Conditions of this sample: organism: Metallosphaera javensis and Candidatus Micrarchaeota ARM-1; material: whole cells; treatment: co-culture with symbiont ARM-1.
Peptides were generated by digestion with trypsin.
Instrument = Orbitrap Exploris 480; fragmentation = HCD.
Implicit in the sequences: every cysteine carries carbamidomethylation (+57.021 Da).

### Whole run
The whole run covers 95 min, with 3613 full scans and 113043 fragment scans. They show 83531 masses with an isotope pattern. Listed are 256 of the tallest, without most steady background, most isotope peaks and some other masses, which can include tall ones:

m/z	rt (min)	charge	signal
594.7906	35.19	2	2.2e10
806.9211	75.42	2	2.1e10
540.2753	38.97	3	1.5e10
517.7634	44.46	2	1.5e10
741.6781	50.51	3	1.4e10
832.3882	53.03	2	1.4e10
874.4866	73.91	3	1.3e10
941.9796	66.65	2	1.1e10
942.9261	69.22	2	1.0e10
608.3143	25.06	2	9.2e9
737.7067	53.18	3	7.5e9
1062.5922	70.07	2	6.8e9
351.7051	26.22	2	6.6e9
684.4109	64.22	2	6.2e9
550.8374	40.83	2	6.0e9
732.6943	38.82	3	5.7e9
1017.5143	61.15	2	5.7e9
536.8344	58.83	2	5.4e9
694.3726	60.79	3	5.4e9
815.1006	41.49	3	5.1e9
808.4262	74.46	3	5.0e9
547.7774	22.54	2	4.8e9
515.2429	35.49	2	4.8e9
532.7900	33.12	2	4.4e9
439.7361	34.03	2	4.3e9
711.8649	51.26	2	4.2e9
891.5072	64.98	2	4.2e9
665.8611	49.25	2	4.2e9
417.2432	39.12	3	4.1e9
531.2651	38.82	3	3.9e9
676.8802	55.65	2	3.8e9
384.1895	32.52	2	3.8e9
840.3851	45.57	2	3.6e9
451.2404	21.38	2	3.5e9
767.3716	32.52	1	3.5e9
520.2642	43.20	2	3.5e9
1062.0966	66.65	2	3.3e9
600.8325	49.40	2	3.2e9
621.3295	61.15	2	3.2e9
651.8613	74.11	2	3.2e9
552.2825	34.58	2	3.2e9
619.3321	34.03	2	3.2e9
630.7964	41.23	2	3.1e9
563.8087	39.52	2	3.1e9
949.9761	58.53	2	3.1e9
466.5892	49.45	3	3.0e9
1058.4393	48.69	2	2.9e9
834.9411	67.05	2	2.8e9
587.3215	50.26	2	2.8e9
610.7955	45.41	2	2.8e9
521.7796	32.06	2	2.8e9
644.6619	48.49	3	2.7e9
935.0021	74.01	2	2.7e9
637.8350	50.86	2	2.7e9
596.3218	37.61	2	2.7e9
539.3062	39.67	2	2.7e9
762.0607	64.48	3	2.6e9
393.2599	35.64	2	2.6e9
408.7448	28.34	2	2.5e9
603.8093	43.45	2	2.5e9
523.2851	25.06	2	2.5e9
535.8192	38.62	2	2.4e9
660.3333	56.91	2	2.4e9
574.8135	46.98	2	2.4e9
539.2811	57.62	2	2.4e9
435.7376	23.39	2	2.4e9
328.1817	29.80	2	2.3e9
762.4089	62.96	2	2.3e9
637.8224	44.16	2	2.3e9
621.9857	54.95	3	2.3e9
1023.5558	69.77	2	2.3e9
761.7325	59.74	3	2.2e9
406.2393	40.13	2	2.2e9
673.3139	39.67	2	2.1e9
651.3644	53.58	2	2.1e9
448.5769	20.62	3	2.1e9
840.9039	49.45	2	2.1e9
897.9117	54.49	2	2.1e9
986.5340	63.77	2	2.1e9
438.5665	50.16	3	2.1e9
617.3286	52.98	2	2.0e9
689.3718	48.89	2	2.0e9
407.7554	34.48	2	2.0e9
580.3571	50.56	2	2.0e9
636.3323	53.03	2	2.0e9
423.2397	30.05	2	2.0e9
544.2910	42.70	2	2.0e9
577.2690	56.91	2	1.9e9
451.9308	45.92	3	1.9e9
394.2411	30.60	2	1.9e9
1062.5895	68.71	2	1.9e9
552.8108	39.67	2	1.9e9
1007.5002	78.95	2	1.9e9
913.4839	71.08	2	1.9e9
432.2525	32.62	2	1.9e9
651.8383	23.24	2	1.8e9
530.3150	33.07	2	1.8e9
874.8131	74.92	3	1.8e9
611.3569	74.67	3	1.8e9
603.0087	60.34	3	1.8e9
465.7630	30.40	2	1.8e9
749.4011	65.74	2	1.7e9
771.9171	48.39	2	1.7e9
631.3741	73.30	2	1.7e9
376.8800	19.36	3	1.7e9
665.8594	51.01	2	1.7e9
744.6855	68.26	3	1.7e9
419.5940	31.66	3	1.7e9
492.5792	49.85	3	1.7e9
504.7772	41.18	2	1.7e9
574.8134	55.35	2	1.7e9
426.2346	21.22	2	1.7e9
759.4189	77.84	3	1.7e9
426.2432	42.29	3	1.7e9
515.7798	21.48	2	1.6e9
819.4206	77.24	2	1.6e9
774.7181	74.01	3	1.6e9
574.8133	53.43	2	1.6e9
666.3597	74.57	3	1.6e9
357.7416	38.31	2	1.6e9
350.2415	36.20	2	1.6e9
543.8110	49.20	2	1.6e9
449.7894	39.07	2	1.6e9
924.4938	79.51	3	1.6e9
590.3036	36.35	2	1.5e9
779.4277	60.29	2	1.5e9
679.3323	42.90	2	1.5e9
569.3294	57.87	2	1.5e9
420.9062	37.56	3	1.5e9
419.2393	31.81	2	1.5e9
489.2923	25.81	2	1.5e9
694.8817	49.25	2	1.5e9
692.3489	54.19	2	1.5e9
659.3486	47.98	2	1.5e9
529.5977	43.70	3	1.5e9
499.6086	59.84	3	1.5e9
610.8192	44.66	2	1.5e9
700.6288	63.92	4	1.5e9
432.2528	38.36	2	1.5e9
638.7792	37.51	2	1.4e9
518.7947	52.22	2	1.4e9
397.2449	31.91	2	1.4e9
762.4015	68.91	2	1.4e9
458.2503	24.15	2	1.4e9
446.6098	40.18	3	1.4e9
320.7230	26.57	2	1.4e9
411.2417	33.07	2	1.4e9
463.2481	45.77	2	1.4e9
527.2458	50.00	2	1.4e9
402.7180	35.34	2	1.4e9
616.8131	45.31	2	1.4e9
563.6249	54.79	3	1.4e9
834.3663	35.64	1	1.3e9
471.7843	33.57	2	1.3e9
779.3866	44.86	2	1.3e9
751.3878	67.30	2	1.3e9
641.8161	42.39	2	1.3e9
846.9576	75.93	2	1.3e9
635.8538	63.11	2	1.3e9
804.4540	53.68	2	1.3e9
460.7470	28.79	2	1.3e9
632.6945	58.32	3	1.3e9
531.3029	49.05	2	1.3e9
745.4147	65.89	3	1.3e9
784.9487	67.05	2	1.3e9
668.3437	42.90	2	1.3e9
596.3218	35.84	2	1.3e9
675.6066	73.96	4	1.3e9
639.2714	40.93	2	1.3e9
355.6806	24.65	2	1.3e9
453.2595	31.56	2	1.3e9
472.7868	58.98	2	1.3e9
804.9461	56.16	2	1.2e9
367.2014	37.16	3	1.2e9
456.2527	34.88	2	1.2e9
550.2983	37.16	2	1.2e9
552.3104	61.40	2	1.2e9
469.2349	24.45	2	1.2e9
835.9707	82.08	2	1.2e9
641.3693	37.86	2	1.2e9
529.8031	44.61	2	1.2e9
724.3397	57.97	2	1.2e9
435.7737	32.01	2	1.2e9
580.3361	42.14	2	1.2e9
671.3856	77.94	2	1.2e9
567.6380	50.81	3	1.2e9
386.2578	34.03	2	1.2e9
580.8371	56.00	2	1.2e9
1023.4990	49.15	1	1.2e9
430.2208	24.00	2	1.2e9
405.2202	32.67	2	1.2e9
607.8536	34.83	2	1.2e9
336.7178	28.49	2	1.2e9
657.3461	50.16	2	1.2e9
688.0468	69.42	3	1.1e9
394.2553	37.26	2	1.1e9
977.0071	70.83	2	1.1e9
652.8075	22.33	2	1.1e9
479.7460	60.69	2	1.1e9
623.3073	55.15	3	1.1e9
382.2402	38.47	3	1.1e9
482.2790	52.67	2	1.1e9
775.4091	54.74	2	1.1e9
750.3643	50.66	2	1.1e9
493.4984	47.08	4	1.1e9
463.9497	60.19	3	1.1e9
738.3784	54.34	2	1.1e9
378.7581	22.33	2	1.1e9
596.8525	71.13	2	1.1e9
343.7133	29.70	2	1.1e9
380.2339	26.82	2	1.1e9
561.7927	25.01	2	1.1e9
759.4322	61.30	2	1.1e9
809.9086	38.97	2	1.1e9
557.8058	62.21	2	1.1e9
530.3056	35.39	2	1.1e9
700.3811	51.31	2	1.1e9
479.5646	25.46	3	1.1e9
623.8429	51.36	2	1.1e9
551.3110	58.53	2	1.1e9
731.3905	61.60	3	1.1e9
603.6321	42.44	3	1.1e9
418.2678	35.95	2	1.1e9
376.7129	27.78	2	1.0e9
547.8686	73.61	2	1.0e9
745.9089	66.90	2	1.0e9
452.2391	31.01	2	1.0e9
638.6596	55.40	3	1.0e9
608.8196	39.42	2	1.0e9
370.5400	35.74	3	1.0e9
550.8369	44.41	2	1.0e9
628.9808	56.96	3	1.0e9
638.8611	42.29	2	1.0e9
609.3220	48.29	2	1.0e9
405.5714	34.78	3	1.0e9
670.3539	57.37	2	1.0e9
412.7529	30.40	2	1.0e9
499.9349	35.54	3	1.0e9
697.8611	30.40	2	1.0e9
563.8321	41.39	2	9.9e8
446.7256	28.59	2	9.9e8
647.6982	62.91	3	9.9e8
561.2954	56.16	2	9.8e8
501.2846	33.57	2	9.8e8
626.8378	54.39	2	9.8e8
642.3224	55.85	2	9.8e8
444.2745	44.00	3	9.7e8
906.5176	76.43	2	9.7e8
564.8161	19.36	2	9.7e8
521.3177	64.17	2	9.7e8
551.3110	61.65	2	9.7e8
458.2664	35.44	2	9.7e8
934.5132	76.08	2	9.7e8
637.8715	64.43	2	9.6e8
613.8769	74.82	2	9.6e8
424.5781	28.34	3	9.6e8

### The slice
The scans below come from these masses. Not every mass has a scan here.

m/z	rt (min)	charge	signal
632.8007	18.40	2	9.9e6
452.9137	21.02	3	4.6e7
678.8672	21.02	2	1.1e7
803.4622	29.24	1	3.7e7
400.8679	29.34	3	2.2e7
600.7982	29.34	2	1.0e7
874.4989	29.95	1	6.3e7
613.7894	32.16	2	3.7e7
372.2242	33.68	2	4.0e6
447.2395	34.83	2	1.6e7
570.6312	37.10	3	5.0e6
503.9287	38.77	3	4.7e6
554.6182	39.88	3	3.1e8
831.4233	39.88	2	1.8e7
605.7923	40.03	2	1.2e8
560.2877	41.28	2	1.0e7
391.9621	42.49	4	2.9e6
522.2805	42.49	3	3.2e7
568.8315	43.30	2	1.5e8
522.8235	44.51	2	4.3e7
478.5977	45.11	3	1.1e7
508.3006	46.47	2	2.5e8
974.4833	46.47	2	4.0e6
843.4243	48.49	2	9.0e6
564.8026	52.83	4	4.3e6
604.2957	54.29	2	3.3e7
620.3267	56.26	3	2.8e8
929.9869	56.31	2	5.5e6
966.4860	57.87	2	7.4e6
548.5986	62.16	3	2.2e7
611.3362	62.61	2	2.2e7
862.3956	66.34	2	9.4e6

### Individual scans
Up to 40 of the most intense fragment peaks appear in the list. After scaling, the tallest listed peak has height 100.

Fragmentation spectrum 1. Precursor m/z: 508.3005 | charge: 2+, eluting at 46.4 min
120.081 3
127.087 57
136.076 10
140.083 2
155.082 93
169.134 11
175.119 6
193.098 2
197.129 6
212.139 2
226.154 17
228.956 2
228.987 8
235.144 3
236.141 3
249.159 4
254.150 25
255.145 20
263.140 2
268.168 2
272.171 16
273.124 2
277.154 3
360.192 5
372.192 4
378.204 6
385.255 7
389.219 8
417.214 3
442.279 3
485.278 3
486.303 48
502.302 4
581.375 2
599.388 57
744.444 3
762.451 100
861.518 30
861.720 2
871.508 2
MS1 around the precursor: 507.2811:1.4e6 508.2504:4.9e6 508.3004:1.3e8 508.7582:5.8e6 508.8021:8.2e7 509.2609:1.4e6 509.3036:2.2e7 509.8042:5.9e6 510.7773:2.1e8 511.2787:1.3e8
Assigned peaks: 762.451 [y6], 155.082 [b2], 599.388 [y5], 127.087 [a2], 486.303 [y4], 861.518 [y7], 254.150 [b3], 255.145 [y2-NH3], 226.154 [a3], 272.171 [y2], 169.134 [internal PV-CO], 136.076 [imm. Y], 389.219 [a4], 385.255 [y3], 175.119 [y1], 197.129 [internal PV], 378.204 [internal YLT], 360.192 [internal PVY], 249.159 [internal YL-CO], 236.141 [b3-H2O], 417.214 [b4], 277.154 [internal YL], 235.144 [y4-NH3++], 263.140 [internal VY], 581.375 [y5-H2O]
Interpretation: GPVYLTLPR, probability 99%

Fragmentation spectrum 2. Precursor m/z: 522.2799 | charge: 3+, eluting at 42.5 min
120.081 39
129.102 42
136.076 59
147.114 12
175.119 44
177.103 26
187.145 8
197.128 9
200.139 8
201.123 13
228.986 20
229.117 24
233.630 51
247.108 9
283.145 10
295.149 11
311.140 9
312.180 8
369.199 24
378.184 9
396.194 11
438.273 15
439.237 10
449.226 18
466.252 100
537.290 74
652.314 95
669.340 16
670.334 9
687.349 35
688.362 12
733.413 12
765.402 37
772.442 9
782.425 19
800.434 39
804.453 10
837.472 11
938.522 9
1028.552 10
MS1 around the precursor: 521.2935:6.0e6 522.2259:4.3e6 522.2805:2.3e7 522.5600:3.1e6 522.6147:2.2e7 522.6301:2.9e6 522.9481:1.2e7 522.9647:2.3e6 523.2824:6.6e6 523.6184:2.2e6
Assigned peaks: 466.252 [y4], 652.314 [y6], 537.290 [y5], 136.076 [imm. Y], 233.630 [y4++], 175.119 [y1], 800.434 [b6], 120.081 [imm. F], 765.402 [y7], 687.349 [b5], 369.199 [y3], 229.117 [internal ID], 782.425 [b6-H2O], 449.226 [y4-NH3], 669.340 [b5-H2O], 201.123 [internal ID-CO], 295.149 [y2-NH3], 396.194 [internal FFT], 439.237 [b3], 1028.552 [b8], 283.145 [internal YF-CO], 311.140 [internal YF], 378.184 [internal FFT-H2O], 772.442 [a6], 312.180 [y2]
Interpretation: KYFFTIIDAPGHR, probability 99%

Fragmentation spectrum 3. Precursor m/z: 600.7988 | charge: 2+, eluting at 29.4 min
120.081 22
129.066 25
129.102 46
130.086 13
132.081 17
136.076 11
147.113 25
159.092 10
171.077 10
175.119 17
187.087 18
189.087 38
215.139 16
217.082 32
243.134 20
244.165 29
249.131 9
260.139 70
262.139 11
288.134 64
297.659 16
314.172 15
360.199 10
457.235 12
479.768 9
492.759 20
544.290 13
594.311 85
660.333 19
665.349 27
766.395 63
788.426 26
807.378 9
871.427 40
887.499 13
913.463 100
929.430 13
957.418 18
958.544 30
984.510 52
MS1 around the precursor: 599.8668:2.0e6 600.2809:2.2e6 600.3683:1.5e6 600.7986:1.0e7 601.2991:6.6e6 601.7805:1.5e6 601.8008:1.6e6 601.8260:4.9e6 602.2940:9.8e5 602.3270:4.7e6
Assigned peaks: 913.463 [y9], 594.311 [y6], 260.139 [a2], 288.134 [b2], 766.395 [y8], 665.349 [y7], 129.066 [internal GA], 120.081 [imm. F], 175.119 [y1], 297.659 [y6++], 457.235 [y9++], 360.199 [y4], 159.092 [imm. W], 249.131 [y5++]
Interpretation: TWFTAPHGAGR, probability 99%

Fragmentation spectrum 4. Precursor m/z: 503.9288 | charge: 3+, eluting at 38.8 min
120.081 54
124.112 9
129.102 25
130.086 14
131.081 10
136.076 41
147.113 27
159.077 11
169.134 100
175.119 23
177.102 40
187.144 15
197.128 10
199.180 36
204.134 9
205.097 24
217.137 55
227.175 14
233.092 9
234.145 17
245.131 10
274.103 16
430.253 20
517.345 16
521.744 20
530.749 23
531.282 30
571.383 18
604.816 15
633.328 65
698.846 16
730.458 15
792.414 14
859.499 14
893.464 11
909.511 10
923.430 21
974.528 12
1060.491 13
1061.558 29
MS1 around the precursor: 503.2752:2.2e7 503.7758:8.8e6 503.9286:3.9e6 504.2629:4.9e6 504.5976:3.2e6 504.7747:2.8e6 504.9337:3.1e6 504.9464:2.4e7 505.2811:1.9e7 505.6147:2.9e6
Assigned peaks: 633.328 [y11++], 217.137 [a2], 120.081 [imm. F], 177.102 [internal GF-CO], 531.282 [y9++], 1061.558 [y9], 205.097 [internal GF], 175.119 [y1], 430.253 [y7++], 517.345 [y4], 698.846 [y12++], 604.816 [y10++], 730.458 [y6], 859.499 [y7], 974.528 [y8], 245.131 [b2]
Interpretation: LMGFSDENVTK[+14.0157]VR, probability 85%; else anything else, probability 15%

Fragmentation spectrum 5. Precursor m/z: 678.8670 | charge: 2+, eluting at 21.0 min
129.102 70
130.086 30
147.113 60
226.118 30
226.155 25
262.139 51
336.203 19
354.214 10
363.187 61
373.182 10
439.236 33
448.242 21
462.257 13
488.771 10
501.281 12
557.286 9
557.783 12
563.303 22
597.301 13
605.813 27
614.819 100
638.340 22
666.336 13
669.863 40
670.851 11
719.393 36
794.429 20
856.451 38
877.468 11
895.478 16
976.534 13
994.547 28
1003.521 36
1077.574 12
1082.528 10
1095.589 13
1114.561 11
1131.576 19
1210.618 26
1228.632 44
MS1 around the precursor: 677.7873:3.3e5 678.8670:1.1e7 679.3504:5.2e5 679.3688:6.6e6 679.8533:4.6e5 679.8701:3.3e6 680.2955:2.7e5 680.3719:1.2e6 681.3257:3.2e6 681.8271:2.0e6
Assigned peaks: 614.819 [y11++], 129.102 [y1-H2O], 363.187 [y3], 147.113 [y1], 262.139 [y2], 1228.632 [y11], 669.863 [precursor-H2O++], 856.451 [y8], 1003.521 [y9], 719.393 [y7], 439.236 [b8-H2O++], 226.118 [internal PQ], 130.086 [y1-NH3], 994.547 [b9], 605.813 [b11++], 1210.618 [b11], 226.155 [b2], 638.340 [b5], 563.303 [y5], 448.242 [b8++], 794.429 [b7], 336.203 [b3-H2O], 1131.576 [y10], 895.478 [b8], 1095.589 [b10], 976.534 [b9-H2O], 462.257 [y4], 666.336 [internal PQFHGV], 597.301 [b11-NH3++], 501.281 [b4], 1077.574 [b10-H2O], 557.783 [y10-NH3++], 1114.561 [y10-NH3], 877.468 [b8-H2O], 488.771 [b9-H2O++], 354.214 [b3], 557.286 [y10-H2O++]
Interpretation: KPQFHGVTVTDK, probability 99%

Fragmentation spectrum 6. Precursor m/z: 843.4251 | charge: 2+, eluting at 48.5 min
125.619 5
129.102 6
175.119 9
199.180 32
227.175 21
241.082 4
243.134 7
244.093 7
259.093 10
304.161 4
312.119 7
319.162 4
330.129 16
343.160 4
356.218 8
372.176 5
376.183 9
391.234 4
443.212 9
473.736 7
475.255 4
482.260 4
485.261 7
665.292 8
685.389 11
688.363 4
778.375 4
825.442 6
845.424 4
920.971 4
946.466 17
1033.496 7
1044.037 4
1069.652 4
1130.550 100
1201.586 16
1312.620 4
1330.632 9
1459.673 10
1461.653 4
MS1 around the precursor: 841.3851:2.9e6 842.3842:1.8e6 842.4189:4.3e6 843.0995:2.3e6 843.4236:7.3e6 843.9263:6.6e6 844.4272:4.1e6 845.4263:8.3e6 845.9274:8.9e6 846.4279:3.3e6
Assigned peaks: 1130.550 [y10], 199.180 [a2], 227.175 [b2], 946.466 [y8], 330.129 [internal EEA], 1201.586 [y11], 259.093 [internal EE], 1459.673 [y13], 443.212 [internal IEEA], 175.119 [y1], 1330.632 [y12], 356.218 [b3], 665.292 [y5], 243.134 [internal IE], 1033.496 [y9], 473.736 [y8++], 485.261 [b4], 312.119 [internal EEA-H2O], 372.176 [internal IEE], 1312.620 [y12-H2O], 241.082 [internal EE-H2O], 304.161 [y2], 778.375 [y6]
Interpretation: LIEEAPSPAITMEER, probability 99%

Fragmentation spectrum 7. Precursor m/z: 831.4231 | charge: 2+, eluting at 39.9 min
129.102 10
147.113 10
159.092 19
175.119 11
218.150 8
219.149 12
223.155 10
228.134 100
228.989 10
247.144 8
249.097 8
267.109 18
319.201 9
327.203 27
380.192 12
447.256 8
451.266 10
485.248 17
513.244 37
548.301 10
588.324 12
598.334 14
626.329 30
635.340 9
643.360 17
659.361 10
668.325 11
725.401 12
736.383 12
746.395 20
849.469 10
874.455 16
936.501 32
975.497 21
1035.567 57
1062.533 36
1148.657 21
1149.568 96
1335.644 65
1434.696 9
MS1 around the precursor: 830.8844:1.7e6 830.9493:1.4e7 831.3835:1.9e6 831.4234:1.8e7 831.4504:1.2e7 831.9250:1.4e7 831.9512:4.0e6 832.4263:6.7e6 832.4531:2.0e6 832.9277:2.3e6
Assigned peaks: 228.134 [b2], 1149.568 [y10], 1335.644 [y11], 1062.533 [y9], 327.203 [b3], 975.497 [y8], 746.395 [y6], 159.092 [imm. W], 485.248 [internal AHYL], 874.455 [y7], 588.324 [y4], 668.325 [y11++], 175.119 [y1], 451.266 [y3], 659.361 [y5]
Interpretation: LNVWSSTQSAHYLR, probability 99%

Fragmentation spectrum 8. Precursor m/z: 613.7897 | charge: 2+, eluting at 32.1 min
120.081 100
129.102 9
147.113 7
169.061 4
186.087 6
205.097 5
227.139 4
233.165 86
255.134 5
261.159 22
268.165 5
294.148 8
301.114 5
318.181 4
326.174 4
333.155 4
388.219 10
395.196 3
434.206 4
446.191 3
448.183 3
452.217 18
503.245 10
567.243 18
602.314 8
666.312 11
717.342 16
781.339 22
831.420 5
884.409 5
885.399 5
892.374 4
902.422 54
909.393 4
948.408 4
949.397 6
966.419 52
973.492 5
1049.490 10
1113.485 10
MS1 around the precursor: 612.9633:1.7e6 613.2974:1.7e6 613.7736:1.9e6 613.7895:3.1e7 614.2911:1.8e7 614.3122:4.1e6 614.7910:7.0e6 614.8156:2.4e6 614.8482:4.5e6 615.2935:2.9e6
Assigned peaks: 120.081 [imm. F], 233.165 [a2], 902.422 [y9-CH4SO], 966.419 [y9], 261.159 [b2], 781.339 [y7], 567.243 [y5], 452.217 [y4], 717.342 [y7-CH4SO], 666.312 [y6], 388.219 [y4-CH4SO], 503.245 [y5-CH4SO], 1113.485 [y10], 1049.490 [y10-CH4SO], 129.102 [y1-H2O], 602.314 [y6-CH4SO], 294.148 [y2], 147.113 [y1], 949.397 [y9-NH3], 186.087 [internal GQ], 301.114 [internal GQD], 205.097 [internal FG], 948.408 [y9-H2O], 909.393 [y8], 318.181 [b3], 434.206 [y4-H2O], 892.374 [y8-NH3], 333.155 [internal FGQ], 448.183 [internal FGQD], 395.196 [y3]
Interpretation: LFGQDVDGTM[+15.9949]K, probability 95%

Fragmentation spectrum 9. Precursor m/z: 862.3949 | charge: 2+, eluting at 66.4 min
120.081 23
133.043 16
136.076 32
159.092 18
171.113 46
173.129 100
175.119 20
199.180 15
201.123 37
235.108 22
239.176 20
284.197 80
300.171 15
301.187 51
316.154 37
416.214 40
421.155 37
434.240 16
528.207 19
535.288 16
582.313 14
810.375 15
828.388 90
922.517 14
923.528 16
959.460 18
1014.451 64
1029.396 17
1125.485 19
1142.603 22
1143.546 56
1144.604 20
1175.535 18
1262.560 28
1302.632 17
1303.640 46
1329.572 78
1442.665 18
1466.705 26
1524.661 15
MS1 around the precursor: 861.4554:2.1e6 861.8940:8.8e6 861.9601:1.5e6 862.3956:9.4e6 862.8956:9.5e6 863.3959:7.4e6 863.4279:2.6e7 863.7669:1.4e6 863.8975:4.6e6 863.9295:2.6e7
Assigned peaks: 1303.640 [y10 13C], 421.155 [b3], 136.076 [imm. Y], 1142.603 [y9], 175.119 [y1], 1302.632 [y10], 133.043 [a1], 923.528 [y7 13C], 582.313 [y4], 922.517 [y7]
Interpretation: CPYCGYNIIYMIR isolated at M+1, probability 85%; else anything else, probability 15%

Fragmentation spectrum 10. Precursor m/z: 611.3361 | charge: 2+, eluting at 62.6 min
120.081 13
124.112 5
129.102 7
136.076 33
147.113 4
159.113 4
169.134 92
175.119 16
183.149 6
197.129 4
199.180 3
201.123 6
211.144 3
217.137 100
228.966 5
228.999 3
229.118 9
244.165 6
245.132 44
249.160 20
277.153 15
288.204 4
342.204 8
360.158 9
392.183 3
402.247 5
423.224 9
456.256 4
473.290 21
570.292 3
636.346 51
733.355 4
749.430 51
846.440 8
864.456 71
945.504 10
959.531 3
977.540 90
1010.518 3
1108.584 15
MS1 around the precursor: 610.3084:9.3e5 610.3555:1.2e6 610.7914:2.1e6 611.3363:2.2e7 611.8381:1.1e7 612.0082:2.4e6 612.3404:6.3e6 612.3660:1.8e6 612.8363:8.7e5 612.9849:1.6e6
Assigned peaks: 217.137 [a2], 977.540 [y8], 864.456 [y7], 636.346 [y5], 749.430 [y6], 245.132 [b2], 136.076 [imm. Y], 249.160 [internal LY-CO], 175.119 [y1], 277.153 [internal LY], 1108.584 [y9], 360.158 [internal MLD], 229.118 [internal LD], 342.204 [internal LDL], 846.440 [y7-H2O], 201.123 [internal LD-CO], 402.247 [y3], 456.256 [y4-NH3], 288.204 [y2], 959.531 [y8-H2O], 392.183 [internal DLY]
Interpretation: LMLDLYANIR, probability 99%

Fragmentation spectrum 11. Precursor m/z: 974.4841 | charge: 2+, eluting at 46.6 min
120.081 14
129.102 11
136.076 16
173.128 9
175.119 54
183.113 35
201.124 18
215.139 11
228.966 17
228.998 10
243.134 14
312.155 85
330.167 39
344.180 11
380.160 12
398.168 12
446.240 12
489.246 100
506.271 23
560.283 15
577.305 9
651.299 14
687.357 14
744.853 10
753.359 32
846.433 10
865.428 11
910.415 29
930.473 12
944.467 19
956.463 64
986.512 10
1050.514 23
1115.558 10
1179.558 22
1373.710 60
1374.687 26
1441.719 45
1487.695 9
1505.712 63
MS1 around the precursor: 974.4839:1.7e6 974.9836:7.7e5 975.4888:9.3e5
Assigned peaks: 312.155 [b3-H2O], 1505.712 [y13], 1441.719 [y13-CH4SO], 330.167 [b3], 183.113 [b2-H2O], 753.359 [y13++], 1050.514 [y9], 1179.558 [y10], 201.124 [b2], 651.299 [y5], 129.102 [y1-H2O], 344.180 [internal TEL], 865.428 [y7], 744.853 [y13-NH3++], 1115.558 [y10-CH4SO], 986.512 [y9-CH4SO], 1487.695 [y13-H2O], 173.128 [a2]
Interpretation: VTELPTQEGQTLDEM[+15.9949]IK, probability 90%

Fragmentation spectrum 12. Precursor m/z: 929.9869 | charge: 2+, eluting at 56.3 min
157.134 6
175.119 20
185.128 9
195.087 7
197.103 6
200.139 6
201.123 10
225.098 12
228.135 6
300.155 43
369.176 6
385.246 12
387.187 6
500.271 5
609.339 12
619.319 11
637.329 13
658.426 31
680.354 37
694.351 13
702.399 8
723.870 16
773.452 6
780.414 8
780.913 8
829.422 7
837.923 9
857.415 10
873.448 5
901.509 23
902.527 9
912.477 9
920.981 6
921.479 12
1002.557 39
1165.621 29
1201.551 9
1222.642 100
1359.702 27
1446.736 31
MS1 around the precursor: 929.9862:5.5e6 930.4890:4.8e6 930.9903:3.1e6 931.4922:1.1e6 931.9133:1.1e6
Assigned peaks: 1222.642 [y12], 300.155 [b3], 1002.557 [y10], 680.354 [y13++], 1446.736 [y14], 658.426 [y6], 1165.621 [y11], 1359.702 [y13], 901.509 [y9], 175.119 [y1], 723.870 [y14++], 694.351 [b7], 637.329 [b6], 225.098 [internal SH], 609.339 [a6], 921.479 [precursor-NH3++], 385.246 [internal LSAL], 619.319 [b6-H2O], 201.123 [internal IS], 857.415 [b8], 837.923 [y16++], 185.128 [b2], 1201.551 [b12], 780.913 [y15++ 13C], 780.414 [y15++], 829.422 [a8], 195.087 [internal HG], 920.981 [precursor-H2O++], 773.452 [y7], 387.187 [internal ADIS], 157.134 [a2], 197.103 [internal SH-CO], 873.448 [y17++], 500.271 [b5]
Interpretation: LADISHGYTGADLSALVR, probability 99%

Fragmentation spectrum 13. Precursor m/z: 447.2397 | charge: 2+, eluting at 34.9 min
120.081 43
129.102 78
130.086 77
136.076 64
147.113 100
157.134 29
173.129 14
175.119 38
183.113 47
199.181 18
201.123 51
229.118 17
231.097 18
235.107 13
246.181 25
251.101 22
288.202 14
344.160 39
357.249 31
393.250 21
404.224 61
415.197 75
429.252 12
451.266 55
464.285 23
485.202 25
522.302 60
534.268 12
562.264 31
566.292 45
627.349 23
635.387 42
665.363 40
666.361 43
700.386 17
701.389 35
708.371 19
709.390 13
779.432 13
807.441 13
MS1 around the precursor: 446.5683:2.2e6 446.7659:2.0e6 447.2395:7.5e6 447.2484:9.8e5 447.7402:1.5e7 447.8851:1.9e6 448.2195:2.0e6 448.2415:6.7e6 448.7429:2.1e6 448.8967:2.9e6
Assigned peaks: 136.076 [imm. Y], 522.302 [y4], 451.266 [y3], 635.387 [y5], 175.119 [y1], 231.097 [a2], 288.202 [y2]
Interpretation: EELAYLR, probability 90%

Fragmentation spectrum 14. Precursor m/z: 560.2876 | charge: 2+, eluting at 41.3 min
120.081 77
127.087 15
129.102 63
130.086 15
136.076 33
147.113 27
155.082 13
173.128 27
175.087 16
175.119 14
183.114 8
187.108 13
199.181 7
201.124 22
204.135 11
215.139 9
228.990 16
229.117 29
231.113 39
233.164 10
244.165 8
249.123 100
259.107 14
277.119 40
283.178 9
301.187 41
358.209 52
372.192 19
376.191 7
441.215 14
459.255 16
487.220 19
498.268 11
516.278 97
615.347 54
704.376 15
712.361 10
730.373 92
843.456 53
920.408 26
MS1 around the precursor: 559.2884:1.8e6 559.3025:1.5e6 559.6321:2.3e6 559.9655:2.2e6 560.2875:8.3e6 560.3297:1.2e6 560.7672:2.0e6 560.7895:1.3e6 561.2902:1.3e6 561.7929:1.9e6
Assigned peaks: 249.123 [a2], 516.278 [y6], 730.373 [y8], 120.081 [imm. F], 129.102 [y1-H2O], 615.347 [y7], 843.456 [y9], 358.209 [y4], 301.187 [y3], 277.119 [b2], 229.117 [internal LD], 147.113 [y1], 201.124 [internal LD-CO], 372.192 [b3-H2O], 487.220 [b4-H2O], 459.255 [y5], 130.086 [y1-NH3], 127.087 [internal GP-CO], 259.107 [b2-H2O], 187.108 [y2-NH3], 155.082 [internal GP], 498.268 [y6-H2O], 204.135 [y2], 712.361 [y8-H2O], 283.178 [y3-H2O]
Interpretation: EFLDVGTGPGK, probability 99%

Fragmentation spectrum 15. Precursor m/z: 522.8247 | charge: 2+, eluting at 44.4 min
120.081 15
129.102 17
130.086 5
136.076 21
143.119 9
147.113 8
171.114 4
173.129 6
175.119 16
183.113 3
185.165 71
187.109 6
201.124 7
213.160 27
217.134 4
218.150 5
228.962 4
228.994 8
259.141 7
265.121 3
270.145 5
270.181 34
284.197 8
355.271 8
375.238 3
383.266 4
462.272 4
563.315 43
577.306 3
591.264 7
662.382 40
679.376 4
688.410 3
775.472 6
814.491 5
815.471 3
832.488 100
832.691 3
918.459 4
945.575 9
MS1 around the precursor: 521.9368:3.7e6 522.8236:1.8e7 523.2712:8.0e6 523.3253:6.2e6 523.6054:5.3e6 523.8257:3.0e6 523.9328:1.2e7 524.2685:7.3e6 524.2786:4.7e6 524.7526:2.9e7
Assigned peaks: 832.488 [y8], 185.165 [a2], 563.315 [y5], 662.382 [y6], 270.181 [b3], 213.160 [b2], 175.119 [y1], 143.119 [internal LG-CO], 945.575 [y9], 355.271 [a4], 284.197 [internal LGL], 259.141 [y2-NH3], 201.124 [internal VT], 173.129 [internal VT-CO], 187.109 [internal SV], 775.472 [y7], 462.272 [y4], 171.114 [internal LG], 383.266 [b4], 815.471 [y8-NH3], 375.238 [y3], 183.113 [internal VT-H2O]
Interpretation: VLGLVTSVTR, probability 99%

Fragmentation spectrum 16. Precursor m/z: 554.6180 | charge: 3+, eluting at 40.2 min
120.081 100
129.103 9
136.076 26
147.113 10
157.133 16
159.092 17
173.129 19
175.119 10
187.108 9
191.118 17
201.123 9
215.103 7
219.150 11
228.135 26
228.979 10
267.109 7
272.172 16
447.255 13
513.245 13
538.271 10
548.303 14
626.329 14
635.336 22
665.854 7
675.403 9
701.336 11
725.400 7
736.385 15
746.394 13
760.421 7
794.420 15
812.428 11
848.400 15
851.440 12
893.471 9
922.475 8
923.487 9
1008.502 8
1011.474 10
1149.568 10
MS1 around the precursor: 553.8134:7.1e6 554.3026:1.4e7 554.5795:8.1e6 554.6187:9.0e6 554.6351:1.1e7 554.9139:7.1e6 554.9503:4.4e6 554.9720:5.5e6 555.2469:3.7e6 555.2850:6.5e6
Same neutral mass as scan 7, at another charge and at about the same time. The peaks in common include that scan's b2, y1, y6 and y10.
Assigned peaks: 228.135 [b2], 136.076 [imm. Y], 159.092 [imm. W], 746.394 [y6], 1149.568 [y10], 175.119 [y1]
Interpretation: LNVWSSTQSAHYLR, probability 90%

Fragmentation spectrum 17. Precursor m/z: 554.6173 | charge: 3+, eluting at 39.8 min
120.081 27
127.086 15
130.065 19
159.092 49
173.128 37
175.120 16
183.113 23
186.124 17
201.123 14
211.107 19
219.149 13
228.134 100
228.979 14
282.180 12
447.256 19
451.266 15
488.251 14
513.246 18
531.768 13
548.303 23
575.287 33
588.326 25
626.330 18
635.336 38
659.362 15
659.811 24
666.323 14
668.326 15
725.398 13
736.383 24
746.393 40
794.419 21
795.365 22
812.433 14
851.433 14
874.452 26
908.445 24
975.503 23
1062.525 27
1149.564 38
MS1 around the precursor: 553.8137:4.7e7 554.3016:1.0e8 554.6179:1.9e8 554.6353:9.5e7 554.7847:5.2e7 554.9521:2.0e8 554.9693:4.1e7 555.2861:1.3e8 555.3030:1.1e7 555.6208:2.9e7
The same neutral mass as scan 7, at another charge and at about the same time. The peaks in common include scan 7's y4, y5, y6, y7, y8, y9, y10 and y11++.
Assigned peaks: 228.134 [b2], 159.092 [imm. W], 746.393 [y6], 1149.564 [y10], 575.287 [y10++], 1062.525 [y9], 874.452 [y7], 588.326 [y4], 659.811 [y11-NH3++], 975.503 [y8], 211.107 [b2-NH3], 175.120 [y1], 668.326 [y11++], 451.266 [y3], 659.362 [y5], 488.251 [y8++], 531.768 [y9++]
Interpretation: LNVWSSTQSAHYLR, probability 99%

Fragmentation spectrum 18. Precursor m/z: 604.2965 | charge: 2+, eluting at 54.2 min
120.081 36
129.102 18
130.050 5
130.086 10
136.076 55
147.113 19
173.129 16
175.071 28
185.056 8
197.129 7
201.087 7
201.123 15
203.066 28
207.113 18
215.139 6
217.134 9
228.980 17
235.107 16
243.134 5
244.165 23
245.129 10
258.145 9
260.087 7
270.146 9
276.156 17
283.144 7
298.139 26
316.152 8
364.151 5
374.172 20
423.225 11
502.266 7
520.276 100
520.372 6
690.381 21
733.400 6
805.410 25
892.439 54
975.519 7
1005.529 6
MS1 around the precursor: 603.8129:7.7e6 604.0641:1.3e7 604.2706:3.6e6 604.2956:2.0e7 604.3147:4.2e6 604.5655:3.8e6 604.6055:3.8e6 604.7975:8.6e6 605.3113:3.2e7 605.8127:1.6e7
Assigned peaks: 520.276 [y4], 892.439 [y8], 120.081 [imm. F], 203.066 [b2], 175.071 [a2], 298.139 [b3-H2O], 805.410 [y7], 690.381 [y6], 374.172 [internal PFE], 147.113 [y1], 129.102 [y1-H2O], 276.156 [y2], 173.129 [internal SL-CO], 201.123 [internal SL], 423.225 [y3], 245.129 [internal PF], 130.086 [y1-NH3], 217.134 [internal PF-CO], 258.145 [y2-H2O], 185.056 [b2-H2O], 316.152 [b3], 260.087 [internal SDG], 502.266 [y4-H2O], 1005.529 [y9]
Interpretation: DSLSDGLPFEK, probability 99%

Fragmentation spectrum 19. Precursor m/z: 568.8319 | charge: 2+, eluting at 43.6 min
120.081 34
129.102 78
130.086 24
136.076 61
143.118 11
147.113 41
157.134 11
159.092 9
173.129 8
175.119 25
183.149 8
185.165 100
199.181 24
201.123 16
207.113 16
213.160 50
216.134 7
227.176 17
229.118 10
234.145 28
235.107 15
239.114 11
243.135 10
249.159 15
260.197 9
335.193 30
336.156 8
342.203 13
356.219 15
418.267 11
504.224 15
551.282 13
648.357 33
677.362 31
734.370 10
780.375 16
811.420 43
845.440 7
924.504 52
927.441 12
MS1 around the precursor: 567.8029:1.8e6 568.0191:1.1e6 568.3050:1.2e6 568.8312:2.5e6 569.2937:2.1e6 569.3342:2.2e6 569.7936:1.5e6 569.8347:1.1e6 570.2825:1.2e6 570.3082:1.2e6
Assigned peaks: 185.165 [a2], 129.102 [y1-H2O], 136.076 [imm. Y], 924.504 [y8], 213.160 [b2], 811.420 [y7], 147.113 [y1], 648.357 [y6], 130.086 [y1-NH3], 418.267 [y4], 260.197 [y2]
Interpretation: LVIYTESALK, probability 99%

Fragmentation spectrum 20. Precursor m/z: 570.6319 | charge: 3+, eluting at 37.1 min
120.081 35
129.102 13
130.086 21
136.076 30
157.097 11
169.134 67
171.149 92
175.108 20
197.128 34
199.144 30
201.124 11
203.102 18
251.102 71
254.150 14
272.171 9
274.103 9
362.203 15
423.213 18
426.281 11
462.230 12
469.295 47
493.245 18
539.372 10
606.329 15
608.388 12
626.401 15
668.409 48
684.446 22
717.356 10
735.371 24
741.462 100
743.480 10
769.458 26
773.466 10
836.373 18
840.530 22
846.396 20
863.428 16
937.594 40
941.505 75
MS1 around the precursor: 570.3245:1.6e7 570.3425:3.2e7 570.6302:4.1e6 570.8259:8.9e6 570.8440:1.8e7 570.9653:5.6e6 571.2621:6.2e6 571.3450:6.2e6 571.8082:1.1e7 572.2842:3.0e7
Assigned peaks: 120.081 [imm. F], 836.373 [y8], 626.401 [b6], 608.388 [b6-H2O], 462.230 [y4], 426.281 [b4], 773.466 [b7]
Interpretation: RIGVISFTGSTETGER, probability 90%
Probably co-isolated: DYQELMNTK (2+, m/z 571.26): 362.203 [y3], 493.245 [y4], 606.329 [y5], 735.371 [y6], 863.428 [y7]

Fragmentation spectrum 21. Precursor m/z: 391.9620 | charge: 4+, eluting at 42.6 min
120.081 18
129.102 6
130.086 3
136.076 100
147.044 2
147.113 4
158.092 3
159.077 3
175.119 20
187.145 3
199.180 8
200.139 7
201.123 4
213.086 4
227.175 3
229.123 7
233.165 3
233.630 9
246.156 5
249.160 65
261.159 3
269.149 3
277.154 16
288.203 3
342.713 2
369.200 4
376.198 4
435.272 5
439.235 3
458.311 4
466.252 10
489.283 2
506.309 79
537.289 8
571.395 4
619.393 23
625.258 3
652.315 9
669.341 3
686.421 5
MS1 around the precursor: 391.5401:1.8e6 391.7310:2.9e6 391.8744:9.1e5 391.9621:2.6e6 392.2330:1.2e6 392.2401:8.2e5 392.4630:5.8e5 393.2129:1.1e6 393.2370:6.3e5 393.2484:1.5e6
The same neutral mass as scan 2, at another charge and at about the same time. Shared peaks include that scan's b3, y1, y3, y4, y4++, y5 and y6.
Assigned peaks: 136.076 [imm. Y], 175.119 [y1], 120.081 [imm. F], 466.252 [y4], 233.630 [y4++], 652.315 [y6], 199.180 [internal II-CO], 537.289 [y5], 369.200 [y3], 439.235 [b3], 669.341 [b5-H2O], 269.149 [y5++], 227.175 [internal II], 158.092 [y1-NH3]
Interpretation: KYFFTIIDAPGHR, probability 99%

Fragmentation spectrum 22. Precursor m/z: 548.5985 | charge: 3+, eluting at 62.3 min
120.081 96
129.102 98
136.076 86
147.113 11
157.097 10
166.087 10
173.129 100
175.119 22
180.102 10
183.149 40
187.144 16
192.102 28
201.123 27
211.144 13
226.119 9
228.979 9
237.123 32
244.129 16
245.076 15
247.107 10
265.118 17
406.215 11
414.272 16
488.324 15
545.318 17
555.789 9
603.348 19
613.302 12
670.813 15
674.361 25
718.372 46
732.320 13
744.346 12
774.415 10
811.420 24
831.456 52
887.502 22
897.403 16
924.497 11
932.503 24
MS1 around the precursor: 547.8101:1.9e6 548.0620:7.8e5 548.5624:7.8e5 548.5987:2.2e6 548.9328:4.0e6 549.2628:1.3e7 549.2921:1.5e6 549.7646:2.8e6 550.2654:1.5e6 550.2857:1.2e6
Assigned peaks: 129.102 [a2], 120.081 [imm. F], 674.361 [y5], 811.420 [y6], 175.119 [y1], 545.318 [y4], 670.813 [y11++], 613.302 [y10++], 744.346 [y12++], 406.215 [y6++], 924.497 [y7], 157.097 [b2], 555.789 [y9++]
Interpretation: GVFDDGELHEWLAR, probability 99%

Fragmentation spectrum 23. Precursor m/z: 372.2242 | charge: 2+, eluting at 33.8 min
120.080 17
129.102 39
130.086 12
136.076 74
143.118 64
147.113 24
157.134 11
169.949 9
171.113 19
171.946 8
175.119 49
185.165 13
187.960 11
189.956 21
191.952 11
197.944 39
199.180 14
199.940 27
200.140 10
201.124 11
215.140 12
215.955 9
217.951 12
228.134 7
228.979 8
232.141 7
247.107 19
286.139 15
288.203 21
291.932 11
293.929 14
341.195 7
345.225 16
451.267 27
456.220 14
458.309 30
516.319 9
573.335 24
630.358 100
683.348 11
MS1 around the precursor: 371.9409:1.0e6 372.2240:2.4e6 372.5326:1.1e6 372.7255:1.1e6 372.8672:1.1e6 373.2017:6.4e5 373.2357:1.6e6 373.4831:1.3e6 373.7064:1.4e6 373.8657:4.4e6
Assigned peaks: 630.358 [y6], 143.118 [a2], 175.119 [y1], 458.309 [y4], 573.335 [y5], 171.113 [b2], 345.225 [y3], 286.139 [b3], 232.141 [y2]
Interpretation: IGDILGR, probability 50%; else LGDLIGR, probability 50%

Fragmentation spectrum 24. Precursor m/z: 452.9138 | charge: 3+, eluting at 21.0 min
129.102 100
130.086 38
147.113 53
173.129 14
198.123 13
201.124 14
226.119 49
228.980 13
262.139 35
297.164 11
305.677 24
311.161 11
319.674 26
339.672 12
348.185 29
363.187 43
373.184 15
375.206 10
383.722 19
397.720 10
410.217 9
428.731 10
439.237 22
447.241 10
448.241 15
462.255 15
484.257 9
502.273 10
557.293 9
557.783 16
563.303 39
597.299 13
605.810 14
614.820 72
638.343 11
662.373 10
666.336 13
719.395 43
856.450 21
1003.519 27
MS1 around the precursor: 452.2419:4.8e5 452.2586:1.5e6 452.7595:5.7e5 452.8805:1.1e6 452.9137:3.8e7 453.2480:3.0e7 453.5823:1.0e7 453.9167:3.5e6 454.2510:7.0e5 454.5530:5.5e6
Same neutral mass as scan 5, in a different charge state and at about the same time. Recurring here: that scan's y2, y3, y4, y5, y7, y8, y9 and y11++.
Assigned peaks: 129.102 [y1-H2O], 614.820 [y11++], 147.113 [y1], 226.119 [internal PQ], 719.395 [y7], 363.187 [y3], 563.303 [y5], 130.086 [y1-NH3], 262.139 [y2], 348.185 [b6++], 1003.519 [y9], 319.674 [b5++], 439.237 [b8-H2O++], 856.450 [y8], 557.783 [y10-NH3++], 448.241 [b8++], 462.255 [y4], 373.184 [internal PQF], 605.810 [b11++], 201.124 [internal VT], 173.129 [internal VT-CO], 597.299 [b11-NH3++], 198.123 [internal PQ-CO], 666.336 [internal PQFHGV], 339.672 [b6-NH3++], 311.161 [b5-NH3++], 638.343 [b5], 397.720 [b7++], 428.731 [y8++], 662.373 [y6], 447.241 [precursor-NH3+++], 557.293 [y10-H2O++], 484.257 [b4-NH3], 410.217 [y11+++]
Interpretation: KPQFHGVTVTDK, probability 99%

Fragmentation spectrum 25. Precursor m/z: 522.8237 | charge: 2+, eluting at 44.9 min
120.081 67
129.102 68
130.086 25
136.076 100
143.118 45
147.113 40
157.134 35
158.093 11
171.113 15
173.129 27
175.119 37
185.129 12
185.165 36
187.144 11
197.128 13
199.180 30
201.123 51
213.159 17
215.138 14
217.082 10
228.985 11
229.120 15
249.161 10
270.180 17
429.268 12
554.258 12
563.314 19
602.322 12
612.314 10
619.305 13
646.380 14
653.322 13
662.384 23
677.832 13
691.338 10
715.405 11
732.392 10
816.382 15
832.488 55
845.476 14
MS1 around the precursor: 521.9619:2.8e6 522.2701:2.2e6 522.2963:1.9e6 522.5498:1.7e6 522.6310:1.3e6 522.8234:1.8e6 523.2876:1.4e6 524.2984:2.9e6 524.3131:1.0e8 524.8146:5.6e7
Same precursor as scan 15 and at about the same time. The peaks in common include scan 15's b2, b3, y1, y5, y6 and y8.
Assigned peaks: 832.488 [y8], 175.119 [y1], 185.165 [a2], 662.384 [y6], 563.314 [y5], 213.159 [b2], 270.180 [b3], 158.093 [y1-NH3]
Interpretation: VLGLVTSVTR, probability 99%

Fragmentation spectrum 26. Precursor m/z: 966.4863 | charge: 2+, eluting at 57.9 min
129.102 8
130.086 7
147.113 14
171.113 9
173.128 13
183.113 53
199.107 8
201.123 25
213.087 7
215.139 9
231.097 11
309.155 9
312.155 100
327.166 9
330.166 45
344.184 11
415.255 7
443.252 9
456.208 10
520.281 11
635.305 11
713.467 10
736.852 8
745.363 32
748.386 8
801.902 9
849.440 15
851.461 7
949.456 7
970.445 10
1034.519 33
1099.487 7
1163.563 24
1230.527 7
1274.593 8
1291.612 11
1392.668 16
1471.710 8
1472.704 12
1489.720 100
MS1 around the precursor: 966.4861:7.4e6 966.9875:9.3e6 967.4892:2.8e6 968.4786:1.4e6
Relative to scan 11, the neutral mass is about 16.00 Da lighter. The peaks in common include that scan's b2 and b3. Shifted by that mass: that scan's y5 to 635.305, y7 to 849.440, y9 to 1034.519, y10 to 1163.563, y13 to 1489.720.
Assigned peaks: 1489.720 [y13], 312.155 [b3-H2O], 183.113 [b2-H2O], 330.166 [b3], 1034.519 [y9], 745.363 [y13++], 201.123 [b2], 1163.563 [y10], 1392.668 [y12], 849.440 [y7], 147.113 [y1], 173.128 [a2], 1472.704 [y13-NH3], 1291.612 [y11], 344.184 [internal TEL], 231.097 [internal TE], 520.281 [y4], 635.305 [y5], 456.208 [internal PTQE], 443.252 [b4], 327.166 [internal PTQ], 309.155 [internal PTQ-H2O], 171.113 [internal PT-CO], 801.902 [y14++], 215.139 [internal TL], 129.102 [y1-H2O], 736.852 [y13-NH3++], 748.386 [y6], 1274.593 [y11-NH3], 199.107 [internal PT], 1471.710 [y13-H2O], 213.087 [internal TE-H2O], 415.255 [a4], 130.086 [y1-NH3]
Interpretation: VTELPTQEGQTLDEMIK, probability 99%

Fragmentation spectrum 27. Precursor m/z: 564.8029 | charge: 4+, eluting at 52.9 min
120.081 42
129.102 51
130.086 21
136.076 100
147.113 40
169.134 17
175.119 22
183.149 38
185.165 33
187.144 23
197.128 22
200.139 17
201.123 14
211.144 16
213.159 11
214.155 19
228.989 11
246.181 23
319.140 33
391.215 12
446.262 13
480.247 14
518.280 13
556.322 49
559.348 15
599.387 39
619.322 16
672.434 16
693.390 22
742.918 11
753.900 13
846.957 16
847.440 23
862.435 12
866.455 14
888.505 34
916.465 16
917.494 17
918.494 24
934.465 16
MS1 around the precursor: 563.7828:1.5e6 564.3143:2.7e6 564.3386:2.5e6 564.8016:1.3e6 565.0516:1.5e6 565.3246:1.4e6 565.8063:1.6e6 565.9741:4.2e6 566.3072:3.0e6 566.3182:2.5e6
Assigned peaks: 136.076 [imm. Y], 129.102 [y1-H2O], 120.081 [imm. F], 147.113 [y1], 185.165 [a2], 130.086 [y1-NH3], 846.957 [y15++], 619.322 [y16+++], 201.123 [y4-NH3++], 753.900 [y13++], 213.159 [b2]
Interpretation: VISTYSVGFDHIDVK[+14.0157]YALSK, probability 15%; else VISTYSVGFD[+14.0157]HIDVKYALSK, probability 10%; else VISTYSVGFDHID[+14.0157]VKYALSK, probability 10%; else anything else, probability 65%

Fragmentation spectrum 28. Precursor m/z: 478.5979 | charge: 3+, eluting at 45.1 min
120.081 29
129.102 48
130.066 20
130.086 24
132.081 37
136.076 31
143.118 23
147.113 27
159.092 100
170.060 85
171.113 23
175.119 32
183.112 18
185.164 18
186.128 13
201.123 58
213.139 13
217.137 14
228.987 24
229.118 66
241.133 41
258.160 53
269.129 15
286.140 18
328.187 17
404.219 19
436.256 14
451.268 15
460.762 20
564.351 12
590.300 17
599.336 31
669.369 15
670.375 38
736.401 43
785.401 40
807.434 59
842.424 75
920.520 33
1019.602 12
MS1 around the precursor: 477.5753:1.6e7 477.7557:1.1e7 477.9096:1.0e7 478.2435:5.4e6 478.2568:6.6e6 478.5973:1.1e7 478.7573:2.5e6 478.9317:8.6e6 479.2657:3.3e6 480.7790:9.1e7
Assigned peaks: 159.092 [imm. W], 229.118 [internal VE], 807.434 [y8], 201.123 [y2-NH3], 258.160 [a2], 129.102 [y1-H2O], 736.401 [y7], 920.520 [y9], 120.081 [imm. F], 147.113 [y1], 130.086 [y1-NH3], 460.762 [y9++], 404.219 [y8++], 183.112 [y3++], 328.187 [internal VEV], 436.256 [y4], 564.351 [y5]
Interpretation: WVEVLAGDKAFAK, probability 99%

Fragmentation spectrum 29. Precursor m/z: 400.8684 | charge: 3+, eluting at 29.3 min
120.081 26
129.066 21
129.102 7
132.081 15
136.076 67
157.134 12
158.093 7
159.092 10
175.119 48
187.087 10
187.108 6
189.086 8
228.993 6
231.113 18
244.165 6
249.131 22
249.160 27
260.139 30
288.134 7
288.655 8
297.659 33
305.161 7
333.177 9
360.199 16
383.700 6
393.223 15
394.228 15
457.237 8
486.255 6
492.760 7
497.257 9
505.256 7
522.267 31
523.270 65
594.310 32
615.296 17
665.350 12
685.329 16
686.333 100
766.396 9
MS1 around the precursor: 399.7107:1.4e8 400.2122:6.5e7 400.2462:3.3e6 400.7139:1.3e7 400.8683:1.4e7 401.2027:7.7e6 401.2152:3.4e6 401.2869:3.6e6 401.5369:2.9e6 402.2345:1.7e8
Same neutral mass as scan 3, at another charge and at about the same time. Recurring here: that scan's y1, y4, y5++, y6, y6++, y7, y8 and y9++.
Assigned peaks: 686.333 [b6-H2O], 175.119 [y1], 297.659 [y6++], 594.310 [y6], 260.139 [a2], 120.081 [imm. F], 249.131 [y5++], 129.066 [internal GA], 360.199 [y4], 665.350 [y7], 159.092 [imm. W], 333.177 [y7++], 497.257 [y5], 766.396 [y8], 457.237 [y9++], 305.161 [y9+++], 288.134 [b2], 158.093 [y1-NH3], 383.700 [y8++]
Interpretation: TWFTAPHGAGR, probability 99%

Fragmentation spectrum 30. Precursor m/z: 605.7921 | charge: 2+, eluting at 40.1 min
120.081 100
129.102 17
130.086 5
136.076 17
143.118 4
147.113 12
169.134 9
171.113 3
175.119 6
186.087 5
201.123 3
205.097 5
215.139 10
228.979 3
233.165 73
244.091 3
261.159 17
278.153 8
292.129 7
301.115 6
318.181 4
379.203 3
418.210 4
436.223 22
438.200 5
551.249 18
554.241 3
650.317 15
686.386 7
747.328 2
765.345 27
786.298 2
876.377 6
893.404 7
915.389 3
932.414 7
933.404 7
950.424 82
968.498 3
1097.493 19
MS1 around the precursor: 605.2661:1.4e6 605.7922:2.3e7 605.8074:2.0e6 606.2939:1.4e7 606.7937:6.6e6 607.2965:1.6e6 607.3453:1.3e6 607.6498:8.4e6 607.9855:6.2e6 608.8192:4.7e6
Compared with scan 8, this peptide measures about 16.00 Da lighter. Shared peaks include that scan's b2, b3 and y1. Shifted by that mass: scan 8's y2 to 278.153, y3 to 379.203, y4 to 436.223, y5 to 551.249, y6 to 650.317.
Assigned peaks: 120.081 [imm. F], 950.424 [y9], 233.165 [a2], 765.345 [y7], 436.223 [y4], 1097.493 [y10], 551.249 [y5], 129.102 [y1-H2O], 261.159 [b2], 650.317 [y6], 147.113 [y1], 278.153 [y2], 933.404 [y9-NH3], 893.404 [y8], 932.414 [y9-H2O], 301.115 [internal GQD], 876.377 [y8-NH3], 438.200 [y8-H2O++], 186.087 [internal GQ], 205.097 [internal FG], 130.086 [y1-NH3], 418.210 [y4-H2O], 318.181 [b3], 379.203 [y3], 244.091 [internal QD], 747.328 [y7-H2O]
Interpretation: LFGQDVDGTMK, probability 95%

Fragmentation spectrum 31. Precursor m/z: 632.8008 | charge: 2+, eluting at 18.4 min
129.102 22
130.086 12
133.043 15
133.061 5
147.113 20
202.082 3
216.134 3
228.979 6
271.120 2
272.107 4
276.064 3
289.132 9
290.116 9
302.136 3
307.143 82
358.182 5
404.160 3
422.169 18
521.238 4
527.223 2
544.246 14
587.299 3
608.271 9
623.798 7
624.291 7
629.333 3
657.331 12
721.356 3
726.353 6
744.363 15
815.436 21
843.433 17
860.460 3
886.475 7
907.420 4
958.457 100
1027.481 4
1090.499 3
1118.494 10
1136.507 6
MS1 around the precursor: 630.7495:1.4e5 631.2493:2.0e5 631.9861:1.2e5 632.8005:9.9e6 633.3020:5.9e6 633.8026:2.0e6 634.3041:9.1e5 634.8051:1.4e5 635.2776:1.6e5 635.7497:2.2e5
Assigned peaks: no assignments
Interpretation: unidentified

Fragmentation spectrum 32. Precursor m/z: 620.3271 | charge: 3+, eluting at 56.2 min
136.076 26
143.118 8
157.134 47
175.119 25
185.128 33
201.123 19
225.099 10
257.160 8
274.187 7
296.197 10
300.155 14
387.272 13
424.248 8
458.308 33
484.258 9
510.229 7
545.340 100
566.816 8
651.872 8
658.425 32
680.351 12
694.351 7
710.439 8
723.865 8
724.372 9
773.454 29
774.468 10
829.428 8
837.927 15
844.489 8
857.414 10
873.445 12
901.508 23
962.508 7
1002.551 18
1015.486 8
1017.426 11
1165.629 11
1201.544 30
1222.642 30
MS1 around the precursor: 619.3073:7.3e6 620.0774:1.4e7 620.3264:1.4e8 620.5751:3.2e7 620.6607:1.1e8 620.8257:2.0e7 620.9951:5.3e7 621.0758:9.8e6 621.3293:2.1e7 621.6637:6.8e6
Same neutral mass as scan 12, at another charge and at about the same time. Recurring here: scan 12's y9, y10, y11, y12, y13++, y14++, y16++ and y17++.
Assigned peaks: 545.340 [y5], 157.134 [a2], 458.308 [y4], 185.128 [b2], 658.425 [y6], 1201.544 [b12], 1222.642 [y12], 773.454 [y7], 136.076 [imm. Y], 175.119 [y1], 901.508 [y9], 201.123 [internal IS], 1002.551 [y10], 837.927 [y16++], 300.155 [b3], 387.272 [y3], 873.445 [y17++], 680.351 [y13++], 1165.629 [y11], 225.099 [internal SH], 857.414 [b8], 724.372 [y14++ 13C], 1015.486 [b10], 844.489 [y8], 723.865 [y14++], 257.160 [y2-NH3], 274.187 [y2], 694.351 [b7]
Interpretation: LADISHGYTGADLSALVR, probability 99%

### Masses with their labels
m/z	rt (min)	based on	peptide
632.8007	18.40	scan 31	unknown
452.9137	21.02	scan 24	KPQFHGVTVTDK
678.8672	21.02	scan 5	KPQFHGVTVTDK
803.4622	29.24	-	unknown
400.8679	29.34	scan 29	TWFTAPHGAGR
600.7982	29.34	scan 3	TWFTAPHGAGR
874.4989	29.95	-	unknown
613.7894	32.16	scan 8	LFGQDVDGTM[+15.9949]K
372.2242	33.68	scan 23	IGDILGR (I or L uncertain)
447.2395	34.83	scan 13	EELAYLR
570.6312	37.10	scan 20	RIGVISFTGSTETGER
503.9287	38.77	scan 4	LMGFSDENVTK[+14.0157]VR
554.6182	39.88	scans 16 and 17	LNVWSSTQSAHYLR
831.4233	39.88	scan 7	LNVWSSTQSAHYLR
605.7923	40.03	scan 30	LFGQDVDGTMK
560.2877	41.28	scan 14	EFLDVGTGPGK
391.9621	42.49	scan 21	KYFFTIIDAPGHR
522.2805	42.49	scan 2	KYFFTIIDAPGHR
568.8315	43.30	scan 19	LVIYTESALK
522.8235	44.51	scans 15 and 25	VLGLVTSVTR
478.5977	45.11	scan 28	WVEVLAGDKAFAK
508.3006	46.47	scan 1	GPVYLTLPR
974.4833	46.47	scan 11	VTELPTQEGQTLDEM[+15.9949]IK
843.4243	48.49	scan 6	LIEEAPSPAITMEER
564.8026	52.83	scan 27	VISTYSVGFDHIDVK[+14.0157]YALSK (only a guess)
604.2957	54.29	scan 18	DSLSDGLPFEK
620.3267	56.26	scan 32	LADISHGYTGADLSALVR
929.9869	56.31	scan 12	LADISHGYTGADLSALVR
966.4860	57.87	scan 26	VTELPTQEGQTLDEMIK
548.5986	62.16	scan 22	GVFDDGELHEWLAR
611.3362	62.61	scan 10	LMLDLYANIR
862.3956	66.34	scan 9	CPYCGYNIIYMIR isolated at M+1